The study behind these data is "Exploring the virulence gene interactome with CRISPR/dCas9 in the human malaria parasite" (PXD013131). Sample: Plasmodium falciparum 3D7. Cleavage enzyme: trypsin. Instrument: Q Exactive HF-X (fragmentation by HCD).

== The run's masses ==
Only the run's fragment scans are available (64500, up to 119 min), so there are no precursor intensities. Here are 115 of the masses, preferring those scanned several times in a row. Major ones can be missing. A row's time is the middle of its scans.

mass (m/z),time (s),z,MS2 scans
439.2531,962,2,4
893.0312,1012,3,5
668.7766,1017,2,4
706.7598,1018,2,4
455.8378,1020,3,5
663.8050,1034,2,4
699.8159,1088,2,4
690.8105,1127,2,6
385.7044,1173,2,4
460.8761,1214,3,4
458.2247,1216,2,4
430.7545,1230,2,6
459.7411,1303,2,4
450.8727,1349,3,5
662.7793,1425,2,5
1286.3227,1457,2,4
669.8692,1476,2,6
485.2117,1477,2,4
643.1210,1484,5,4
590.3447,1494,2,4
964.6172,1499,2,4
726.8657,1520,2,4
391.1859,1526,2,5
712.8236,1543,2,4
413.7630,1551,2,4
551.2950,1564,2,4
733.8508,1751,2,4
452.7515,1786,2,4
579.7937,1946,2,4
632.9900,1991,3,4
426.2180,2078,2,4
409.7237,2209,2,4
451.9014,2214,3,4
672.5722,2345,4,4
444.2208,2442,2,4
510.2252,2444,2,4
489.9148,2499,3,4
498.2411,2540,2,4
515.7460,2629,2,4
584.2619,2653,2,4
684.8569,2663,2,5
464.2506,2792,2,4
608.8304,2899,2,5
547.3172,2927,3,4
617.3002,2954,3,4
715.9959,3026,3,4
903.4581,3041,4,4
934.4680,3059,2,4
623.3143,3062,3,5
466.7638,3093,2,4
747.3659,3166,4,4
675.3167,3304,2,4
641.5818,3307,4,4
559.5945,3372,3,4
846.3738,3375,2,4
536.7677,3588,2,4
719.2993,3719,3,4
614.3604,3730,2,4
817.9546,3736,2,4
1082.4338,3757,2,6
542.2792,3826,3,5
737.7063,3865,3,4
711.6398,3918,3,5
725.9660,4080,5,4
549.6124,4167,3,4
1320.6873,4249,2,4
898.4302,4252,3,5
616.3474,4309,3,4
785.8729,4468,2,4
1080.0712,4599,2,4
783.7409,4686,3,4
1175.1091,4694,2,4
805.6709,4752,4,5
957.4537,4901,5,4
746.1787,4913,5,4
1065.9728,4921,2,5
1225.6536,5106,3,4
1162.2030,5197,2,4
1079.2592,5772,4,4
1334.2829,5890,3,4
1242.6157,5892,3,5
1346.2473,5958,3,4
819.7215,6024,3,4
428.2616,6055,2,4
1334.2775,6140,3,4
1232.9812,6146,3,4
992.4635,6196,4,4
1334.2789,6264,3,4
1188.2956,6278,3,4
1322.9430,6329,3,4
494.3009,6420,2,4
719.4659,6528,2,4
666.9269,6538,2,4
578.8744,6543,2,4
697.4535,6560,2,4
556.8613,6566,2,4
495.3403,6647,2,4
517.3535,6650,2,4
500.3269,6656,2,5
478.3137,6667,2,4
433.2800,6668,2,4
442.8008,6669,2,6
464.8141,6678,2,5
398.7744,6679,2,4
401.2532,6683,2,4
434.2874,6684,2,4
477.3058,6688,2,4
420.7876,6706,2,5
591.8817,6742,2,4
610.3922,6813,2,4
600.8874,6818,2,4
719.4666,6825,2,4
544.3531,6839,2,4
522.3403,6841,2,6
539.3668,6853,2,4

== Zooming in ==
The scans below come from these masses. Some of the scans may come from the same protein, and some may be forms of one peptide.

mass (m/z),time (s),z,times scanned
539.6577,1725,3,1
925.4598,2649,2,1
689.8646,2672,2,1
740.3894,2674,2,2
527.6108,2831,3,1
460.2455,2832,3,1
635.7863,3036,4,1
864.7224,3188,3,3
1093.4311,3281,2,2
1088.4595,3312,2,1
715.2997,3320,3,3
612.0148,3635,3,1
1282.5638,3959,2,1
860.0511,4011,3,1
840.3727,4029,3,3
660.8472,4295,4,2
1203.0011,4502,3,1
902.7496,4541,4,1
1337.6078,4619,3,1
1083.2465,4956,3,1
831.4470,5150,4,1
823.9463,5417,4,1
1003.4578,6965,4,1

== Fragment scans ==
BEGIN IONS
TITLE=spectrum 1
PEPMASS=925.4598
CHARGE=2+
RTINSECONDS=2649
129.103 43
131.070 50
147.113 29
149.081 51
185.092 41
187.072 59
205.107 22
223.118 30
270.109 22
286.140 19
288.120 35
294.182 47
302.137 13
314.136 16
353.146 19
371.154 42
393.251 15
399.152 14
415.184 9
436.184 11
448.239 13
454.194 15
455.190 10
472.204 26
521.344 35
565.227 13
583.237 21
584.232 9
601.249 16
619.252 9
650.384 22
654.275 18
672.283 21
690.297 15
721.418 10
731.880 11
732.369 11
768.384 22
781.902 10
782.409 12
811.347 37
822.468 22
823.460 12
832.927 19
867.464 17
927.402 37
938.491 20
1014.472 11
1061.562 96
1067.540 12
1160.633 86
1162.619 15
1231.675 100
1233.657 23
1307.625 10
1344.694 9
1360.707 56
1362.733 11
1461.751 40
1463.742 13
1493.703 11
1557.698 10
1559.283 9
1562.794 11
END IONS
Annotation: 147.11 y1 +K, 294.18 y2 +F, 393.25 y3 +V, 521.34 y4 +K, 650.38 y5 +E, 721.42 y6 +A, 822.47 y7 +T, 1061.56 y10 +D(-18.01)AA, 1160.63 y11 +V, 1231.68 y12 +A, 1360.71 y13 +E, 1461.75 y14 +T, 1562.79 y15 +T, 781.90 y15^2, 187.07 b2 +GE, 288.12 b3 +T, 619.25 b6 +TTE, 690.30 b7 +A, 129.10 y1-18, 270.11 b3-18, 371.15 b4-18, 472.20 b5-18, 601.25 b6-18, 672.28 b7-18, 302.14 int(TEA), 782.41 y15^2 M+1
Shortlist:
1) GETTTEAVD(-18.01)AATAEKVFK (0.85)

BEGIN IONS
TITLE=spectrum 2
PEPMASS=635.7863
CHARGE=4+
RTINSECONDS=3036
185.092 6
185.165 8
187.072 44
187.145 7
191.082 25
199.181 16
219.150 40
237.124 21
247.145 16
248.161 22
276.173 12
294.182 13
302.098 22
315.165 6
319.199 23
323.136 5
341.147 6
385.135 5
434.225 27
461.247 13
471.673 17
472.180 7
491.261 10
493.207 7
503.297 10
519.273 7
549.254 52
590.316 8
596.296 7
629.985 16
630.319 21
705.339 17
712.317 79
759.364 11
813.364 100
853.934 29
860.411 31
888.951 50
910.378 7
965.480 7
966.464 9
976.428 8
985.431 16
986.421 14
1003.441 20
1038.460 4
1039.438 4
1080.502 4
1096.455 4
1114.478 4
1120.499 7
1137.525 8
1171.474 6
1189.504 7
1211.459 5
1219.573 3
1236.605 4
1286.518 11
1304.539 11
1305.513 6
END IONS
Annotation: 248.16 y2 +TK, 319.20 y3 +A, 434.23 y4 +D, 549.25 y5 +D, 712.32 y6 +Y, 813.36 y7 +T, 1003.44 y8 +W(+3.99), 1189.50 y10 +GE, 1304.54 y11 +D, 247.15 b2 +VF, 503.30 b4 +KQ, 966.46 b8, 1137.53 b10 +NG, 1236.61 b11 +V, 985.43 y8-18, 986.42 y8-17, 1114.48 y9-18, 1286.52 y11-18, 1120.50 b10-17, 1219.57 b11-17, 219.15 a2, 187.07 int(GE), 276.17 int(FK), 302.10 int(DGE), 491.26 int(KQYA)
Shortlist:
1) VFKQYANDNGVDGEW(+3.99)TYDDATK (0.90)

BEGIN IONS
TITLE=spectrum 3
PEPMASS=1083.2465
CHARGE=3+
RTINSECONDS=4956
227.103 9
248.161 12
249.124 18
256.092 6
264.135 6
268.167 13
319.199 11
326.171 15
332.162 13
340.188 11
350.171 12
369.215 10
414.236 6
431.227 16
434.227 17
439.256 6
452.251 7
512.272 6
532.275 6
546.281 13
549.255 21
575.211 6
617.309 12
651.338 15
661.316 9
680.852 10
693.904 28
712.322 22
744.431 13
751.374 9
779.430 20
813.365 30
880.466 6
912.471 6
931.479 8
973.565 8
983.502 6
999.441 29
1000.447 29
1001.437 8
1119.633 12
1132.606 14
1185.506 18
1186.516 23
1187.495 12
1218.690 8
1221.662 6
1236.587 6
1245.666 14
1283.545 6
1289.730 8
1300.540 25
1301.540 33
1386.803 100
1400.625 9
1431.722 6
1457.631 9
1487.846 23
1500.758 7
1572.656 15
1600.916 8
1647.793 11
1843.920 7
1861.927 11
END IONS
Annotation: 414.24 y4, 1119.63 y10, 1218.69 y11 +V, 1289.73 y12 +A, 1386.80 y13 +P, 693.90 y13^2, 1487.85 y14 +T, 744.43 y14^2, 1600.92 y15 +L, 249.12 b2 +TF, 350.17 b3 +T, 1132.61 b10, 1245.67 b11 +I, 680.85 b12^2 +D, 1431.72 b13 +A, 1647.79 b15 +SE, 1861.93 b17 +LT, 931.48 b17^2, 332.16 b3-18, 431.23 b4-18, 532.28 b5-18, 661.32 b6-18, 1500.76 b14-18, 751.37 b14-17^2, 1843.92 b17-18, 227.10 int(PE), 268.17 int(PAV), 326.17 int(PEV), 369.22 int(TPAV), 439.26 int(PEVI)
Shortlist:
1) TFTVTEKPEVIDASELTPAVTTYKLVIN(-17.03)GK (0.35)

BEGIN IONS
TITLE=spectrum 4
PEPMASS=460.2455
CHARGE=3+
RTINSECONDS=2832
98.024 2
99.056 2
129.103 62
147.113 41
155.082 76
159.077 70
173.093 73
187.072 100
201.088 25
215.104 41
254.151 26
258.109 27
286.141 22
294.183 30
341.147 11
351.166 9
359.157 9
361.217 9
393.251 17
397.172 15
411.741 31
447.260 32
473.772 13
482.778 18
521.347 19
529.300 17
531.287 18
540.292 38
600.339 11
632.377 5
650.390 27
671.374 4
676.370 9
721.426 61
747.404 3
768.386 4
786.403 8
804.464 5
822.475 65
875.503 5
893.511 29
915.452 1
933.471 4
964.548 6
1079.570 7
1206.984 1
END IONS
Relative to scan 1, this peptide measures about 471.19 Da lighter. Shared peaks include that scan's y1, y2, y3, y4, y5, y6 and y7.
Annotation: 147.11 y1 +K, 294.18 y2 +F, 393.25 y3 +V, 521.35 y4 +K, 650.39 y5 +E, 721.43 y6 +A, 361.22 y6^2, 822.48 y7 +T, 411.74 y7^2, 893.51 y8 +A, 447.26 y8^2, 964.55 y9 +A, 482.78 y9^2, 1079.57 y10 +D, 540.29 y10^2, 201.09 b2 +EA, 129.10 y1-18, 632.38 y5-18, 804.46 y7-18, 875.50 y8-18, 473.77 y9-18^2, 531.29 y10-18^2, 397.17 b4-18, 173.09 a2, 159.08 int(DA-28), 187.07 int(DA), 215.10 int(VD), 258.11 int(DAA), 286.14 int(AVD), 359.16 int(DAAT)
Shortlist:
1) EAVDAATAEKVFK (0.99)

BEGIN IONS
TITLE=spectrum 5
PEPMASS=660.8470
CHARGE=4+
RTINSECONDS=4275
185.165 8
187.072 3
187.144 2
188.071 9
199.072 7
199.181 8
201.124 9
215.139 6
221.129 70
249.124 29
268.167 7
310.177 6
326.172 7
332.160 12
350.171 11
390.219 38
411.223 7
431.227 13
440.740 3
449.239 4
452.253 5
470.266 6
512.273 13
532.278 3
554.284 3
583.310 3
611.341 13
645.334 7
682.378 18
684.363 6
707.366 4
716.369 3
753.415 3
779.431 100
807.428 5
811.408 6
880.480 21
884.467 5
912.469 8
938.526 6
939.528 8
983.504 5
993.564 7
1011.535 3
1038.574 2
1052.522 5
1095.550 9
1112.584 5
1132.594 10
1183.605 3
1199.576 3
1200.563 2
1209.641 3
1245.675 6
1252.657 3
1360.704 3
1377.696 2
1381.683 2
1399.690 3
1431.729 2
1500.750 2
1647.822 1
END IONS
Annotation: 310.18 y2 +YK, 411.22 y3 +T, 512.27 y4 +T, 611.34 y5 +V, 682.38 y6 +A, 779.43 y7 +P, 390.22 y7^2, 880.48 y8 +T, 440.74 y8^2, 993.56 y9 +L, 1209.64 y11 +SE, 249.12 b2 +TF, 350.17 b3 +T, 449.24 b4 +V, 807.43 b7 +TEK, 1132.59 b10 +PEV, 1245.68 b11 +I, 1360.70 b12 +D, 1431.73 b13 +A, 716.37 b13^2, 1647.82 b15 +SE, 1377.70 y13-18, 332.16 b3-18, 431.23 b4-18, 532.28 b5-18, 707.37 b13-18^2, 1500.75 b14-18, 221.13 a2, 187.07 int(DA), 187.14 int(LT-28), 201.12 int(TV), 215.14 int(LT), 268.17 int(PAV), 326.17 int(PEV), 554.28 int(PEVID)
Shortlist:
1) TFTVTEKPEVIDASELTPAVTTYK (0.99)

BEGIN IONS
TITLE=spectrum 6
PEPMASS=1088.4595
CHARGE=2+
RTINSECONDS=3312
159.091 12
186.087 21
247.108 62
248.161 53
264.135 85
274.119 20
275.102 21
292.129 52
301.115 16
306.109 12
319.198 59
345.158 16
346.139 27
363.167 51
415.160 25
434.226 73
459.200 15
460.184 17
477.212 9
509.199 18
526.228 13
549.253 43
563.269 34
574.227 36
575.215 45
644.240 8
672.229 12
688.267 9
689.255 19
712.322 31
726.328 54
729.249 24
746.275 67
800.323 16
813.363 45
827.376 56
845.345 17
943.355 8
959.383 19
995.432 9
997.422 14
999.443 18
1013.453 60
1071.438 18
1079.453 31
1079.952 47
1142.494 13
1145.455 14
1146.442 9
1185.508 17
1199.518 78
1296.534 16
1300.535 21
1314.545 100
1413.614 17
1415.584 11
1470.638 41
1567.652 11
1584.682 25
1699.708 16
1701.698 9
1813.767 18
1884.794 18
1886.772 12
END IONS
Annotation: none made
Shortlist: none found

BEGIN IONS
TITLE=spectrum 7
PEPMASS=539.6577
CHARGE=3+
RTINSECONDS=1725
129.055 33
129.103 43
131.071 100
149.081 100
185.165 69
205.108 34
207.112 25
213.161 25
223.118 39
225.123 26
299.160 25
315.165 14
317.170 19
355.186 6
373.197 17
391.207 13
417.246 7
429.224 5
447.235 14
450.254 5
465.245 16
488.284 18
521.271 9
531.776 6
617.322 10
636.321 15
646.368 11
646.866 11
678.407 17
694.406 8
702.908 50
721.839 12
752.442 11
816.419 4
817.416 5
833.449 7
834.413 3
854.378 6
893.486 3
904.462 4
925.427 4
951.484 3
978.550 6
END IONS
Annotation: 450.25 y4, 636.32 y6 +GE, 978.55 y9 +TLK, 646.37 y12^2 +NGK(+14.02), 702.91 y13^2 +I, 752.44 y14^2 +V, 213.16 b2 +LV, 129.10 y1-18, 185.17 a2, 315.17 int(KGE), 646.87 y12^2 M+1
Shortlist:
1) LVINGK(+14.02)TLKGETTTK (0.35)

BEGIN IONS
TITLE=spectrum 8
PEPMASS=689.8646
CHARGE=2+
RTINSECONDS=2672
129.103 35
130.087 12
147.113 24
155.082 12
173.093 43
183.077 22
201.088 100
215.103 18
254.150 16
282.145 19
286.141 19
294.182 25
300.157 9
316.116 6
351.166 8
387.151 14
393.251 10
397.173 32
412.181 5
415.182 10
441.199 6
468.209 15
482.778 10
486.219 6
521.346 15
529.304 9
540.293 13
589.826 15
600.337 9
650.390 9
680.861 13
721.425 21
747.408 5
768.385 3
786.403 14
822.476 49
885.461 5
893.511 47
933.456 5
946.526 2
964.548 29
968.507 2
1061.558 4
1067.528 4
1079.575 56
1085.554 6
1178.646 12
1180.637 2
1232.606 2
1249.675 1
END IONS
The same neutral mass as scan 4, at another charge, but 3 min earlier. The peaks in common include scan 4's y5, y6, y7, y8, y9, y9^2, y10 and y10^2.
Annotation: 147.11 y1 +K, 294.18 y2 +F, 393.25 y3 +V, 521.35 y4 +K, 650.39 y5 +E, 721.43 y6 +A, 822.48 y7 +T, 893.51 y8 +A, 964.55 y9 +A, 482.78 y9^2, 1079.58 y10 +D, 540.29 y10^2, 1178.65 y11 +V, 589.83 y11^2, 1249.68 y12 +A, 201.09 b2 +EA, 300.16 b3 +V, 415.18 b4 +D, 486.22 b5 +A, 1085.55 b11, 129.10 y1-18, 130.09 y1-17, 1061.56 y10-18, 183.08 b2-18, 282.15 b3-18, 397.17 b4-18, 468.21 b5-18, 173.09 a2, 680.86 precursor-18^2, 215.10 int(VD), 286.14 int(AVD)
Shortlist:
1) EAVDAATAEKVFK (0.99)

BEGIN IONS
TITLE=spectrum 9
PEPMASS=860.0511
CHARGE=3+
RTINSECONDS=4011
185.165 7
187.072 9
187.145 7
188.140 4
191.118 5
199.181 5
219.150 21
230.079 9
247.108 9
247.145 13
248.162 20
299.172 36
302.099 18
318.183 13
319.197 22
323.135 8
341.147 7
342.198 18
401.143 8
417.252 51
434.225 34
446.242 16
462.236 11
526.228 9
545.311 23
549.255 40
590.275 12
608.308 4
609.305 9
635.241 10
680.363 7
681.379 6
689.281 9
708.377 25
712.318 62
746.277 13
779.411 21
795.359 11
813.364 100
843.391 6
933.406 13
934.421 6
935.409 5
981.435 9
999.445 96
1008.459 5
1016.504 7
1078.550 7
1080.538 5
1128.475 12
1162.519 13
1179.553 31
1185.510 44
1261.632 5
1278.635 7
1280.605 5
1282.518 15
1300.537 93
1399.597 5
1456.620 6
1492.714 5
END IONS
Against scan 2, the neutral mass is about 38.02 Da heavier. The peaks in common include that scan's b2, y2, y3, y4, y5, y6 and y7.
Annotation: 248.16 y2 +TK, 319.20 y3 +A, 434.23 y4 +D, 549.26 y5 +D, 712.32 y6 +Y, 813.36 y7 +T, 999.45 y8 +W, 1128.48 y9 +E, 1185.51 y10 +G, 1300.54 y11 +D, 1399.60 y12 +V, 1456.62 y13 +G, 247.15 b2 +VF, 417.25 b3 +K(+42.01), 545.31 b4 +Q, 708.38 b5 +Y, 779.41 b6 +A, 1179.55 b10, 590.28 b10^2, 1278.64 b11 +V, 795.36 y7-18, 981.44 y8-18, 1282.52 y11-18, 1162.52 b10-17, 219.15 a2, 187.07 int(GE), 230.08 int(ND), 299.17 int(K(+42.01)Q), 302.10 int(DGE), 318.18 int(FK(+42.01)), 401.14 int(NDNG), 446.24 int(FK(+42.01)Q), 462.24 int(K(+42.01)QY), 609.31 int(FK(+42.01)QY)
Shortlist:
1) VFK(+42.01)QYANDNGVDGEWTYDDATK (0.90)

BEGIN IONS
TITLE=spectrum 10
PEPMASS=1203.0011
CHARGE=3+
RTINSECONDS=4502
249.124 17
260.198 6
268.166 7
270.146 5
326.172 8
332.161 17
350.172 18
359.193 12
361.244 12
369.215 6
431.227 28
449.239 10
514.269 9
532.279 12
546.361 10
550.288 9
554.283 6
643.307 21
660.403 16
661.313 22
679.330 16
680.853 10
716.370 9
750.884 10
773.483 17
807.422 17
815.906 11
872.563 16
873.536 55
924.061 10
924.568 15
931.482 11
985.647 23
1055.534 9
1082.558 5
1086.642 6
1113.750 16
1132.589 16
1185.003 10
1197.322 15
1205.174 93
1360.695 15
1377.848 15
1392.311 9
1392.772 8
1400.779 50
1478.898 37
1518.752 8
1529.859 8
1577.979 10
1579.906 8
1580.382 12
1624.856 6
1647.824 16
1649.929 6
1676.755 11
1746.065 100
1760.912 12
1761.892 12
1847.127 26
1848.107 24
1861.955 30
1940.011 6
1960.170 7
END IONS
Relative to scan 5, this peptide measures about 966.62 Da heavier. The peaks in common include that scan's b2, b3, b4, b7, b10, b12, b13^2 and b15. Shifted by that mass, divided by the ion's charge: that scan's y3 to 1377.85 (y12 here), y4 to 1478.90 (y13 here), y5 to 1577.98 (y14 here), y7 to 1746.07 (y16 here), y7^2 to 873.54 (y16^2 here).
Annotation: 260.20 y2 +LK, 361.24 y3 +T, 546.36 y5 +GK, 660.40 y6 +N, 773.48 y7 +I, 872.56 y8 +V, 985.65 y9 +L, 1113.75 y10 +K, 1377.85 y12 +TY, 1478.90 y13 +T, 1577.98 y14 +V, 1746.07 y16 +PA, 873.54 y16^2, 1847.13 y17 +T, 924.06 y17^2, 1960.17 y18 +L, 1400.78 y26^2, 1579.91 y29^2 +TEK, 249.12 b2 +TF, 350.17 b3 +T, 449.24 b4 +V, 550.29 b5 +T, 679.33 b6 +E, 807.42 b7 +K, 1132.59 b10 +PEV, 1360.70 b12 +ID, 680.85 b12^2, 716.37 b13^2 +A, 1518.75 b14 +S, 1647.82 b15 +E, 1760.91 b16 +L, 1861.96 b17 +T, 931.48 b17^2, 332.16 b3-18, 431.23 b4-18, 532.28 b5-18, 661.31 b6-18, 750.88 b14-18^2, 815.91 b15-17^2, 1197.32 precursor-17^3, 268.17 int(PAV), 270.15 int(TPA), 326.17 int(PEV), 359.19 int(TEK), 369.22 int(TPAV), 554.28 int(PEVID), 924.57 y17^2 M+1
Shortlist:
1) TFTVTEKPEVIDASELTPAVTTYKLVINGKTLK (0.99)

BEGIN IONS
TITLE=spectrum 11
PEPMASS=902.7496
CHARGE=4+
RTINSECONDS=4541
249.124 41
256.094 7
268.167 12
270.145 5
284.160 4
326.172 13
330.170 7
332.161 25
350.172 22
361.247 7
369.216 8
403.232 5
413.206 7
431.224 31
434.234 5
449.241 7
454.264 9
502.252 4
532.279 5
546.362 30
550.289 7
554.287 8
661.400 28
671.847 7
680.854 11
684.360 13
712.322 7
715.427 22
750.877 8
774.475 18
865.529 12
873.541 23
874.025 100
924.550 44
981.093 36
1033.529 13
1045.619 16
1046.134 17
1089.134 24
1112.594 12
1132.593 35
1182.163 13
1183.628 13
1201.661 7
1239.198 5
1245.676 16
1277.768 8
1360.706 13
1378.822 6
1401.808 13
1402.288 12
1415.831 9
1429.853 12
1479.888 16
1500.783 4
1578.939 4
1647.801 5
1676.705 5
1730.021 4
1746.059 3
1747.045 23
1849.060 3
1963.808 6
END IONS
Relative to scan 10, this peptide measures about 0.99 Da heavier. Recurring here: scan 10's b4, b5, b10, b12, b12^2, b15, y3 and y5. Shifted by that mass: that scan's y7 to 774.48, y8 to 873.54, y12 to 1378.82, y13 to 1479.89, y14 to 1578.94.
Annotation: 361.25 y3 +TLK, 546.36 y5 +GK, 774.48 y7 +IN(+0.98), 873.54 y8 +V, 1378.82 y12, 1479.89 y13 +T, 1578.94 y14 +V, 1747.05 y16 +PA, 874.03 y16^2, 924.55 y17^2 +T, 981.09 y18^2 +L, 1045.62 y19^2 +E, 1089.13 y20^2 +S, 1182.16 y22^2 +DA, 249.12 b2 +TF, 350.17 b3 +T, 449.24 b4 +V, 550.29 b5 +T, 1033.53 b9, 1132.59 b10 +V, 1245.68 b11 +I, 1360.71 b12 +D, 680.85 b12^2, 1647.80 b15 +ASE, 1730.02 y16-17, 332.16 b3-18, 532.28 b5-18, 671.85 b12-18^2, 750.88 b14-18^2, 268.17 int(PAV), 270.15 int(TPA), 326.17 int(PEV), 330.17 int(VTE), 369.22 int(TPAV), 454.26 int(KPEV), 554.29 int(PEVID)
Shortlist:
1) TFTVTEKPEVIDASELTPAVTTYKLVIN(+0.98)GKTLK (0.99)

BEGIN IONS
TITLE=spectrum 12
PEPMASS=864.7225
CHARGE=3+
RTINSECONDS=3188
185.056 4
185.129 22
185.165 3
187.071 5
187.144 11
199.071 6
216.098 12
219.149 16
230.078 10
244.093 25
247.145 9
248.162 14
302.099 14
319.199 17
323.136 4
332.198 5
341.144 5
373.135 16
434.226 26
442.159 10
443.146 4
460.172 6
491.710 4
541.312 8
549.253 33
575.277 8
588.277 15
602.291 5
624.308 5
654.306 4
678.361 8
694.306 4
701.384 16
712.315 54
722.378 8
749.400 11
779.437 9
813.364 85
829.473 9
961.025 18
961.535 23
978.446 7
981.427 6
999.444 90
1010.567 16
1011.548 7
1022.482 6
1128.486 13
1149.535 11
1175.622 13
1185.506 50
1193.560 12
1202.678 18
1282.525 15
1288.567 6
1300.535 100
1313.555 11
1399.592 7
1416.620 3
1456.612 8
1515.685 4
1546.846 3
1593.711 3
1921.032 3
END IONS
Relative to scan 9, the neutral mass is about 14.01 Da heavier. The peaks in common include scan 9's y6, y7, y8, y9, y10, y11, y12 and y13. Shifted by that mass: scan 9's b10 to 1193.56.
Annotation: 248.16 y2 +TK, 319.20 y3 +A, 434.23 y4 +D, 549.25 y5 +D, 712.32 y6 +Y, 813.36 y7 +T, 999.44 y8 +W, 1128.49 y9 +E, 1185.51 y10 +G, 1300.54 y11 +D, 1399.59 y12 +V, 1456.61 y13 +G, 247.15 b2 +VF, 1193.56 b10, 1593.71 b14, 694.31 y6-18, 981.43 y8-18, 491.71 y8-17^2, 1282.53 y11-18, 541.31 b4-18, 588.28 b10-18^2, 219.15 a2, 187.07 int(GE), 230.08 int(ND), 302.10 int(DGE), 332.20 int(FK(+56.03))
Shortlist:
1) VFK(+56.03)QYANDNGVDGEWTYDDATK (0.90)

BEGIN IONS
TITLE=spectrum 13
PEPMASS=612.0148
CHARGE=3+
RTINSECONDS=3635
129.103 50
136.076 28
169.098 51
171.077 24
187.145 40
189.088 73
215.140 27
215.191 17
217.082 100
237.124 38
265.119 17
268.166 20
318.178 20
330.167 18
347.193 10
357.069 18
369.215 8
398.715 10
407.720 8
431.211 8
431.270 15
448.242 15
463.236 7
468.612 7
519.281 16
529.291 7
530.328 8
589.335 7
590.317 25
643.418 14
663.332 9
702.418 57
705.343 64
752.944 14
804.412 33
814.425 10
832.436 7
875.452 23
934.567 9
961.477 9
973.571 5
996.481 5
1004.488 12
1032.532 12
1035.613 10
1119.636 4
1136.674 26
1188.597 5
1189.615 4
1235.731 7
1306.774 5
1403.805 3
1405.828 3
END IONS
Annotation: 318.18 y3 +NGK, 431.27 y4 +I, 530.33 y5 +V, 643.42 y6 +L, 934.57 y8 +YK, 1035.61 y9 +T, 1136.67 y10 +T, 1235.73 y11 +V, 1306.77 y12 +A, 702.42 y13^2 +P, 752.94 y14^2 +T, 217.08 b2 +SE, 330.17 b3 +L, 431.21 b4 +T, 1403.81 b13, 129.10 y1-18, 1119.64 y10-17, 189.09 a2, 169.10 int(PA), 187.15 int(LT-28), 215.14 int(LT), 237.12 int(TY-28), 265.12 int(TY), 268.17 int(PAV), 369.22 int(TPAV), 136.08 imm. Y
Shortlist:
1) SELTPAVTTYKLVINGK (0.99)

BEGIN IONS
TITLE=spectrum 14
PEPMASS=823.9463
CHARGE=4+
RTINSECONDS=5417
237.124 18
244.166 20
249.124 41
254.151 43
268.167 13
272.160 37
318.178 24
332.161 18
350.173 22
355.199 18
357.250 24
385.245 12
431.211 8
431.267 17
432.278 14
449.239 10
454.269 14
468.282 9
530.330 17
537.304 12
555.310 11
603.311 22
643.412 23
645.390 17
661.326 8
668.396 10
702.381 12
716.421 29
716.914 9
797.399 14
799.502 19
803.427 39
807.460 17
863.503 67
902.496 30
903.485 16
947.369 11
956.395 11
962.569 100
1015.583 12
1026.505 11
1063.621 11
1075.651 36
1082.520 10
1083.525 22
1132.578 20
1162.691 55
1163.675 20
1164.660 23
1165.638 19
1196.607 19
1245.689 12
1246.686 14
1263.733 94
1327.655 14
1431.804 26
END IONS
Compared with scan 10, the neutral mass is about 314.23 Da lighter. The peaks in common include that scan's b2, b3, b4 and b10. Moved by the same mass, divided by the ion's charge: that scan's y12 to 1063.62 (y9 here), y13 to 1164.66 (y10 here), y14 to 1263.73 (y11 here), y16^2 to 716.42 (y13^2 here).
Annotation: 318.18 y3 +NGK, 431.27 y4 +I, 530.33 y5 +V, 643.41 y6 +L, 799.50 y7 +K(+27.99), 962.57 y8 +Y, 1063.62 y9 +T, 1164.66 y10 +T, 1263.73 y11 +V, 1431.80 y13 +PA, 716.42 y13^2, 249.12 b2 +TF, 350.17 b3 +T, 449.24 b4 +V, 1132.58 b10, 1245.69 b11 +I, 1246.69 y11-17, 332.16 b3-18, 661.33 b6-18, 254.15 int(AVT-18), 268.17 int(PAV), 272.16 int(AVT), 355.20 int(EKP), 431.21 int(TVTE), 454.27 int(KPEV)
Shortlist:
1) TFTVTEKPEVIDASELTPAVTTYK(+27.99)LVINGK (0.90)

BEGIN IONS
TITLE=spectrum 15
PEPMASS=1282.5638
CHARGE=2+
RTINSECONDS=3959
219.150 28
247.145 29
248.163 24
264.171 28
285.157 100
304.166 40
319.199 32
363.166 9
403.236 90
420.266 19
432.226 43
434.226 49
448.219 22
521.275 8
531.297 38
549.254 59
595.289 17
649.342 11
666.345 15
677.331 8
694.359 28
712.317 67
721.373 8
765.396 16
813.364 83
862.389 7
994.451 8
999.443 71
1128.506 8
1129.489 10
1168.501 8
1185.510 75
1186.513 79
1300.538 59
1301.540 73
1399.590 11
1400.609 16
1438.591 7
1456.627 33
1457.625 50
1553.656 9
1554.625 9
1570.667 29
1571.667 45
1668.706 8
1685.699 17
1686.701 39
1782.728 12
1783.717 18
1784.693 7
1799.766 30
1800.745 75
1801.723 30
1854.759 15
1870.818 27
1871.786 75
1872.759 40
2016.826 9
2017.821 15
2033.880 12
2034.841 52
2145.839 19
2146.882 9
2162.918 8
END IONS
Against scan 9, the neutral mass is about 14.02 Da lighter. Recurring here: scan 9's y4, y5, y6, y7, y8, y10, y11 and y13. Shifted by that mass: that scan's b3 to 403.24, b4 to 531.30, b5 to 694.36, b6 to 765.40.
Annotation: 248.16 y2 +TK, 319.20 y3 +A, 434.23 y4 +D, 549.25 y5 +D, 712.32 y6 +Y, 813.36 y7 +T, 999.44 y8 +W, 1185.51 y10 +GE, 1300.54 y11 +D, 1456.63 y13 +GV, 1570.67 y14 +N, 1685.70 y15 +D, 247.15 b2 +VF, 403.24 b3 +K(+27.99), 531.30 b4 +Q, 694.36 b5 +Y, 765.40 b6 +A, 1553.66 y14-17, 1782.73 y16-17, 2016.83 y18-17, 677.33 b5-17, 219.15 a2, 285.16 int(K(+27.99)Q), 304.17 int(FK(+27.99)), 363.17 int(QYA), 432.23 int(FK(+27.99)Q), 448.22 int(K(+27.99)QY), 595.29 int(FK(+27.99)QY), 1186.51 y10 M+1, 1301.54 y11 M+1, 1457.63 y13 M+1, 1571.67 y14 M+1, 1783.72 y16-17 M+1, 2017.82 y18-17 M+1
Shortlist:
1) VFK(+27.99)QYANDNGVDGEWTYDDATK (0.90)

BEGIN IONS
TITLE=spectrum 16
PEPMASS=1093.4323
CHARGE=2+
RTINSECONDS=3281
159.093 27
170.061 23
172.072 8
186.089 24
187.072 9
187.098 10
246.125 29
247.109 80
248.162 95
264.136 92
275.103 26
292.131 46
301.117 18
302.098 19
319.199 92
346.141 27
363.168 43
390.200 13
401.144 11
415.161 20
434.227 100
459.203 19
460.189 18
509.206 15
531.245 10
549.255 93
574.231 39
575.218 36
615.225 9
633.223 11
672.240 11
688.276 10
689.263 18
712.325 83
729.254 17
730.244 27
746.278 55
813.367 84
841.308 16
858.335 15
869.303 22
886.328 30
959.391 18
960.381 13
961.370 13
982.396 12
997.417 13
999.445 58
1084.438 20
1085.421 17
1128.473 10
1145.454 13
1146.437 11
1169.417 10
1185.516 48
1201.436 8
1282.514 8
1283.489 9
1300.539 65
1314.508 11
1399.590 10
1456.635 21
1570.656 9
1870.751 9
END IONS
Compared with scan 2, this peptide measures about 354.27 Da lighter. Recurring here: scan 2's y2, y3, y4, y5, y6 and y7.
Annotation: 248.16 y2 +TK, 319.20 y3 +A, 434.23 y4 +D, 549.26 y5 +D, 712.33 y6 +Y, 813.37 y7 +T, 999.45 y8 +W, 1128.47 y9 +E, 1185.52 y10 +G, 1300.54 y11 +D, 1399.59 y12 +V, 1456.64 y13 +G, 1570.66 y14 +N, 292.13 b2 +QY, 363.17 b3 +A, 730.24 b6 +ND(+23.96)N, 886.33 b8 +GV, 531.25 y5-18, 1282.51 y11-18, 275.10 b2-17, 346.14 b3-17, 459.20 b4-18, 460.19 b4-17, 869.30 b8-17, 1169.42 b11-18, 264.14 a2, 858.34 a8, 1084.44 precursor-18^2, 172.07 int(NG), 186.09 int(AN), 187.07 int(GE), 302.10 int(DGE), 159.09 imm. W
Shortlist:
1) QYANDNGVDGEWTYDDATK plus an aluminium ion in place of three protons (+23.958 Da), site not determined (0.90)

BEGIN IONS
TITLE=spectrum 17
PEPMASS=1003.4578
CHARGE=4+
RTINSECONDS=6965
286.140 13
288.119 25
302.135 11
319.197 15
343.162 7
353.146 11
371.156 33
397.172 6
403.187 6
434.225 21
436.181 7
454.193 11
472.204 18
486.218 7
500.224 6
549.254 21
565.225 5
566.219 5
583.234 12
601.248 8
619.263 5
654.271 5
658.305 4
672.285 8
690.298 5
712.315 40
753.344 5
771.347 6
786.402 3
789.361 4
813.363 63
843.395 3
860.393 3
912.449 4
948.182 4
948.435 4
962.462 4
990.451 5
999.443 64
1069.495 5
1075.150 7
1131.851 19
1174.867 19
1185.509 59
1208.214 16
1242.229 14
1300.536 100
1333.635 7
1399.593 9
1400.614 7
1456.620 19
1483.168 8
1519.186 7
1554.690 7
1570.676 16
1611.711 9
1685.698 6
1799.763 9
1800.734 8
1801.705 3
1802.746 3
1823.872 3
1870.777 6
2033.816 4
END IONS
Compared with scan 12, this peptide measures about 1418.66 Da heavier. Shared peaks include that scan's y5, y6, y7, y8, y10, y11, y12 and y13.
Annotation: 319.20 y3 +ATK, 434.23 y4 +D, 549.25 y5 +D, 712.32 y6 +Y, 813.36 y7 +T, 999.44 y8 +W, 500.22 y8^2, 1185.51 y10 +GE, 1300.54 y11 +D, 1399.59 y12 +V, 1456.62 y13 +G, 1570.68 y14 +N, 1685.70 y15 +D, 1799.76 y16 +N, 1870.78 y17 +A, 2033.82 y18 +Y, 1483.17 y26^2, 1611.71 y29^2 +DAA, 1208.21 y33^3, 288.12 b3 +GET, 619.26 b6 +TTE, 690.30 b7 +A, 789.36 b8 +V, 371.16 b4-18, 472.20 b5-18, 601.25 b6-18, 672.29 b7-18, 771.35 b8-18, 286.14 int(AVD), 302.14 int(TEA)
Shortlist:
1) GETTTEAVDAATAEKVFKQYANDNGVDGEWTYDDATK (0.99)

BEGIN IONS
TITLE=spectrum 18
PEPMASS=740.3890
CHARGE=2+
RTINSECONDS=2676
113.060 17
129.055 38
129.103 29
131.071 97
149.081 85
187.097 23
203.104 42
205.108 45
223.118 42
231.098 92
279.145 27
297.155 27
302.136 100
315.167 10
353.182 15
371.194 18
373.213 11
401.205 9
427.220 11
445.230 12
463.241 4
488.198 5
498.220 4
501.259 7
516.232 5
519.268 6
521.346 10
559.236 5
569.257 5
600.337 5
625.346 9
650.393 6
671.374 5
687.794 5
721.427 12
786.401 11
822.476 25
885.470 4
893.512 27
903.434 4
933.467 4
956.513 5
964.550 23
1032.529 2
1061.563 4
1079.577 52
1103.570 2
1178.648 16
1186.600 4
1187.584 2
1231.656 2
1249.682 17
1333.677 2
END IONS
Relative to scan 4, this peptide measures about 101.05 Da heavier. Recurring here: that scan's y4, y5, y6, y7, y8, y9 and y10. Moved by the same mass: scan 4's b2 to 302.14 (b3 here).
Annotation: 521.35 y4, 650.39 y5 +E, 721.43 y6 +A, 822.48 y7 +T, 893.51 y8 +A, 964.55 y9 +A, 1079.58 y10 +D, 1178.65 y11 +V, 1249.68 y12 +A, 625.35 y12^2, 231.10 b2 +TE, 302.14 b3 +A, 401.21 b4 +V, 516.23 b5 +D, 1186.60 b12, 1333.68 b13 +F, 129.10 y1-18, 1061.56 y10-18, 498.22 b5-18, 569.26 b6-18, 203.10 a2, 315.17 int(AATA)
Shortlist:
1) TEAVDAATAEKVFK (0.99)

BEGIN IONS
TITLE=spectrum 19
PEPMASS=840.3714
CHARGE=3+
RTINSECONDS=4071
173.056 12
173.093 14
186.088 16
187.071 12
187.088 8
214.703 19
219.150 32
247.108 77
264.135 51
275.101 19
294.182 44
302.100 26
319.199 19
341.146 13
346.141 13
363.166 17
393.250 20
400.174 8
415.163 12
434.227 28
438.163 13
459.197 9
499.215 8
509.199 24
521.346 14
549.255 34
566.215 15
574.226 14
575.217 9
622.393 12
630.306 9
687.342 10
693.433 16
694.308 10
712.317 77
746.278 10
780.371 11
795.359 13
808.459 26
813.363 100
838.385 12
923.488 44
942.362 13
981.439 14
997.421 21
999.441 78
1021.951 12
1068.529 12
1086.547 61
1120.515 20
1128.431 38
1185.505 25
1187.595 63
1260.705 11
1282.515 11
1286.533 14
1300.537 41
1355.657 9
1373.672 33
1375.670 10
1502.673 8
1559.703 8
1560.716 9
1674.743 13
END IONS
Annotation: 319.20 y3 +ATK, 434.23 y4 +D, 549.26 y5 +D, 712.32 y6 +Y, 813.36 y7 +T, 999.44 y8 +W, 1185.51 y10 +GE, 1300.54 y11 +D, 1120.52 b10, 694.31 y6-18, 795.36 y7-18, 981.44 y8-18, 1282.52 y11-18, 1502.67 b14-18, 219.15 a2, 302.10 int(DGE), 346.14 int(Q(-17.03)YA)
Shortlist:
1) VFKQ(-17.03)YANDNGVDGEWTYDDATK (0.15)
2) VFKQYAN(-17.03)DNGVDGEWTYDDATK (0.10)
3) VFKQYANDN(-17.03)GVDGEWTYDDATK (0.10)

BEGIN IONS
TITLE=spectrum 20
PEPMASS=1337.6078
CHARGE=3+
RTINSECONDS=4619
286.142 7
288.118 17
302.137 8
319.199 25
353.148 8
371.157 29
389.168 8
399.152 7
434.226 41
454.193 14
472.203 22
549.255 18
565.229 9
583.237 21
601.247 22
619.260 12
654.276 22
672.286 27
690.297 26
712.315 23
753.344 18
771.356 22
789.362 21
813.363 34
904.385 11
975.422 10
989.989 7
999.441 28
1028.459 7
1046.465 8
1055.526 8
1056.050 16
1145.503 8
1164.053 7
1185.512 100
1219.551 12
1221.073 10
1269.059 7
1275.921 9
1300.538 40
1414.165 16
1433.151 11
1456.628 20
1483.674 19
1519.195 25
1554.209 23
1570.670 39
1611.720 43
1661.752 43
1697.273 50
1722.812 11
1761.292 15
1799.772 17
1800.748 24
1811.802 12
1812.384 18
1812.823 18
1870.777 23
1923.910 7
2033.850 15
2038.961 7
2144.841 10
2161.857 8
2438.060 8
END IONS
Same neutral mass as scan 17, in a different charge state, but 39 min earlier. Shared peaks include scan 17's y8, y10, y11, y13, y14, y17, y18 and y29^2.
Annotation: 319.20 y3 +ATK, 434.23 y4 +D, 549.26 y5 +D, 712.32 y6 +Y, 813.36 y7 +T, 999.44 y8 +W, 1185.51 y10 +GE, 1300.54 y11 +D, 1456.63 y13 +GV, 1570.67 y14 +N, 1870.78 y17 +AND, 2033.85 y18 +Y, 2161.86 y19 +Q, 1145.50 y20^2 +K, 1554.21 y28^2, 1611.72 y29^2 +D, 1761.29 y32^2 +EAV, 1811.80 y33^2 +T, 288.12 b3 +GET, 389.17 b4 +T, 619.26 b6 +TE, 690.30 b7 +A, 789.36 b8 +V, 904.39 b9 +D, 975.42 b10 +A, 1046.47 b11 +A, 1221.07 b23^2, 2144.84 y19-17, 371.16 b4-18, 472.20 b5-18, 601.25 b6-18, 672.29 b7-18, 771.36 b8-18, 1028.46 b11-18, 1433.15 b28-18^2, 1722.81 b32-18^2, 286.14 int(AVD), 302.14 int(TEA)
Shortlist:
1) GETTTEAVDAATAEKVFKQYANDNGVDGEWTYDDATK (0.99)

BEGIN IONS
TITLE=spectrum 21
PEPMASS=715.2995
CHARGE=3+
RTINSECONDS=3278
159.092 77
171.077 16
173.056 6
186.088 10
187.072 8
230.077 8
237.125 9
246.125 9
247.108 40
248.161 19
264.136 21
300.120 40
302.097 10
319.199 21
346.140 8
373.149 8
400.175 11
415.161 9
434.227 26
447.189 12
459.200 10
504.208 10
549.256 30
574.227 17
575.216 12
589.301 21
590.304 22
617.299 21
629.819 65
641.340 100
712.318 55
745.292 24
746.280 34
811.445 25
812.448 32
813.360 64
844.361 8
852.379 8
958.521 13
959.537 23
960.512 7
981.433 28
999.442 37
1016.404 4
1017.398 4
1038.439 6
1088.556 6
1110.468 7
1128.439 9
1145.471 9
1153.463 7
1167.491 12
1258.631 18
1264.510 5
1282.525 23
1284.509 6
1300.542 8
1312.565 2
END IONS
Compared with scan 16, the neutral mass is about 41.97 Da lighter. The peaks in common include scan 16's y2, y3, y4, y5, y6, y7 and y8.
Annotation: 248.16 y2 +TK, 319.20 y3 +A, 434.23 y4 +D, 549.26 y5 +D, 712.32 y6 +Y, 813.36 y7 +T, 999.44 y8 +W, 1110.47 y9 +E(-18.01), 1167.49 y10 +G, 1282.53 y11 +D, 1145.47 b11, 981.43 y8-18, 1264.51 y11-18, 346.14 b3-17, 459.20 b4-18, 574.23 b5-18, 575.22 b5-17, 745.29 b7-18, 746.28 b7-17, 844.36 b8-18, 1016.40 b10-18, 1017.40 b10-17, 1128.44 b11-17, 264.14 a2, 173.06 int(DG), 186.09 int(AN), 187.07 int(DA), 230.08 int(ND), 302.10 int(DDA), 415.16 int(ANDN), 159.09 imm. W
Shortlist:
1) QYANDNGVDGE(-18.01)WTYDDATK (0.85)

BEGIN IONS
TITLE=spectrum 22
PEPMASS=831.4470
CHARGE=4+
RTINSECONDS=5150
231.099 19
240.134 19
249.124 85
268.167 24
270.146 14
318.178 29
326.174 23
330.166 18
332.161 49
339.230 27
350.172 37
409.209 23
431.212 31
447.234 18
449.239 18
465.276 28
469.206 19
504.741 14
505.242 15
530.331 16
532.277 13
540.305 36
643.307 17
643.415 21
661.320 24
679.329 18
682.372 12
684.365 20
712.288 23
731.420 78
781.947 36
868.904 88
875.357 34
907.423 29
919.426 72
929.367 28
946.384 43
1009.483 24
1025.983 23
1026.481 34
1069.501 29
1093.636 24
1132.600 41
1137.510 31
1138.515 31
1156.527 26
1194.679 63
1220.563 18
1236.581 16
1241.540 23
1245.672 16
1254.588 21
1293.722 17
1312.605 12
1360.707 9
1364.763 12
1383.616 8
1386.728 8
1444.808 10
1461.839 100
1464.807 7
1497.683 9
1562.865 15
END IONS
Relative to scan 14, the neutral mass is about 30.00 Da heavier. Recurring here: scan 14's b2, b3, b4, b10, b11, y3, y5 and y6. Moved by the same mass, divided by the ion's charge: that scan's y9 to 1093.64, y10 to 1194.68, y13^2 to 731.42.
Annotation: 318.18 y3 +NGK, 530.33 y5 +VI, 643.42 y6 +L, 1093.64 y9 +TYK(+58.01), 1194.68 y10 +T, 1364.76 y12 +AV, 1461.84 y13 +P, 731.42 y13^2, 1562.87 y14 +T, 781.95 y14^2, 249.12 b2 +TF, 350.17 b3 +T, 449.24 b4 +V, 679.33 b6 +TE, 1132.60 b10, 1245.67 b11 +I, 1360.71 b12 +D, 1444.81 y13-17, 332.16 b3-18, 532.28 b5-18, 661.32 b6-18, 231.10 int(TE), 268.17 int(PAV), 270.15 int(TPA), 326.17 int(PEV), 330.17 int(VTE), 431.21 int(TVTE)
Shortlist:
1) TFTVTEKPEVIDASELTPAVTTYK(+58.01)LVINGK (0.70)

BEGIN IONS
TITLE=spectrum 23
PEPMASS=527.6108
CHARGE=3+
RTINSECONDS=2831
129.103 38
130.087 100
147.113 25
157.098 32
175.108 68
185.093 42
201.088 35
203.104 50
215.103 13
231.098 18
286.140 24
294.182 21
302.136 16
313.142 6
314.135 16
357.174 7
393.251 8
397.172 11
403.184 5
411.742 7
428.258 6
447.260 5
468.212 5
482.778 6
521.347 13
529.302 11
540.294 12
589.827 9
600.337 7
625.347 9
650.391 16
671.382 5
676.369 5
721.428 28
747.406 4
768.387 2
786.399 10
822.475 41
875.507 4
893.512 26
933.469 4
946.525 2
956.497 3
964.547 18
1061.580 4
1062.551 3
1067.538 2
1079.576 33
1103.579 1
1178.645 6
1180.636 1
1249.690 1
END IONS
Relative to scan 18, this peptide measures about 101.05 Da heavier. Recurring here: that scan's y6, y7, y8, y9, y10, y11, y12 and y12^2. Shifted by that mass: that scan's b3 to 403.18 (b4 here).
Annotation: 147.11 y1 +K, 294.18 y2 +F, 393.25 y3 +V, 521.35 y4 +K, 650.39 y5 +E, 721.43 y6 +A, 822.48 y7 +T, 411.74 y7^2, 893.51 y8 +A, 447.26 y8^2, 964.55 y9 +A, 482.78 y9^2, 1079.58 y10 +D, 540.29 y10^2, 1178.65 y11 +V, 589.83 y11^2, 1249.69 y12 +A, 625.35 y12^2, 203.10 b2 +TT, 403.18 b4 +EA, 129.10 y1-18, 130.09 y1-17, 875.51 y8-18, 1062.55 y10-17, 185.09 b2-18, 314.14 b3-18, 175.11 a2, 201.09 int(EA), 215.10 int(VD), 231.10 int(TE), 286.14 int(AVD), 302.14 int(TEA)
Shortlist:
1) TTEAVDAATAEKVFK (0.99)

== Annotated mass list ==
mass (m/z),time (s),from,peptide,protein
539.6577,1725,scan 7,LVINGK(+14.02)TLKGETTTK (only a guess),"spg of Streptococcus sp., a contaminant, if the peptide is right"
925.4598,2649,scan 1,GETTTEAVD(-18.01)AATAEKVFK,"spg of Streptococcus sp., a contaminant"
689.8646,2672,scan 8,EAVDAATAEKVFK,"spg of Streptococcus sp., a contaminant"
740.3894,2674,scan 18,TEAVDAATAEKVFK,"spg of Streptococcus sp., a contaminant"
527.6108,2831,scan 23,TTEAVDAATAEKVFK,"spg of Streptococcus sp., a contaminant"
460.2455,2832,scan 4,EAVDAATAEKVFK,"spg of Streptococcus sp., a contaminant"
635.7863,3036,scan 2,VFKQYANDNGVDGEW(+3.99)TYDDATK,"spg of Streptococcus sp., a contaminant"
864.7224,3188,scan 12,VFK(+56.03)QYANDNGVDGEWTYDDATK,"spg of Streptococcus sp., a contaminant"
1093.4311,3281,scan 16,"QYANDNGVDGEWTYDDATK plus an aluminium ion in place of three protons (+23.958 Da), site not determined","spg of Streptococcus sp., a contaminant"
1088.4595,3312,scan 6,unknown,-
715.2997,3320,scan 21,QYANDNGVDGE(-18.01)WTYDDATK,"spg of Streptococcus sp., a contaminant"
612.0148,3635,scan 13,SELTPAVTTYKLVINGK,"spg of Streptococcus sp., a contaminant"
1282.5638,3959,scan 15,VFK(+27.99)QYANDNGVDGEWTYDDATK,"spg of Streptococcus sp., a contaminant"
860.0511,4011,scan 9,VFK(+42.01)QYANDNGVDGEWTYDDATK,"spg of Streptococcus sp., a contaminant"
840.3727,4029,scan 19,VFKQ(-17.03)YANDNGVDGEWTYDDATK (only a guess),"spg of Streptococcus sp., a contaminant, if the peptide is right"
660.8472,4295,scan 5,TFTVTEKPEVIDASELTPAVTTYK,"spg of Streptococcus sp., a contaminant"
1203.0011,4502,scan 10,TFTVTEKPEVIDASELTPAVTTYKLVINGKTLK,"spg of Streptococcus sp., a contaminant"
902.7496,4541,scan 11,TFTVTEKPEVIDASELTPAVTTYKLVIN(+0.98)GKTLK,"spg of Streptococcus sp., a contaminant"
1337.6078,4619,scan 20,GETTTEAVDAATAEKVFKQYANDNGVDGEWTYDDATK,"spg of Streptococcus sp., a contaminant"
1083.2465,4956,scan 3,TFTVTEKPEVIDASELTPAVTTYKLVIN(-17.03)GK (only a guess),"spg of Streptococcus sp., a contaminant, if the peptide is right"
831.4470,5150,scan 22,TFTVTEKPEVIDASELTPAVTTYK(+58.01)LVINGK (uncertain),"spg of Streptococcus sp., a contaminant, if the peptide is right"
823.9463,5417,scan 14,TFTVTEKPEVIDASELTPAVTTYK(+27.99)LVINGK,"spg of Streptococcus sp., a contaminant"
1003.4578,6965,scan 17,GETTTEAVDAATAEKVFKQYANDNGVDGEWTYDDATK,"spg of Streptococcus sp., a contaminant"

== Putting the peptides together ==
- Scans 1, 2, 4, 5, 8, 9, 10, 11, 12, 13, 14, 15, 16, 17, 18, 20, 21 and 23: 11 peptides of Immunoglobulin G-binding protein G (spg, P06654, Streptococcus sp.), a common contaminant. These scans cover residues 240-309 of its 448 residues. Scans 3, 7, 19 and 22 may belong here too.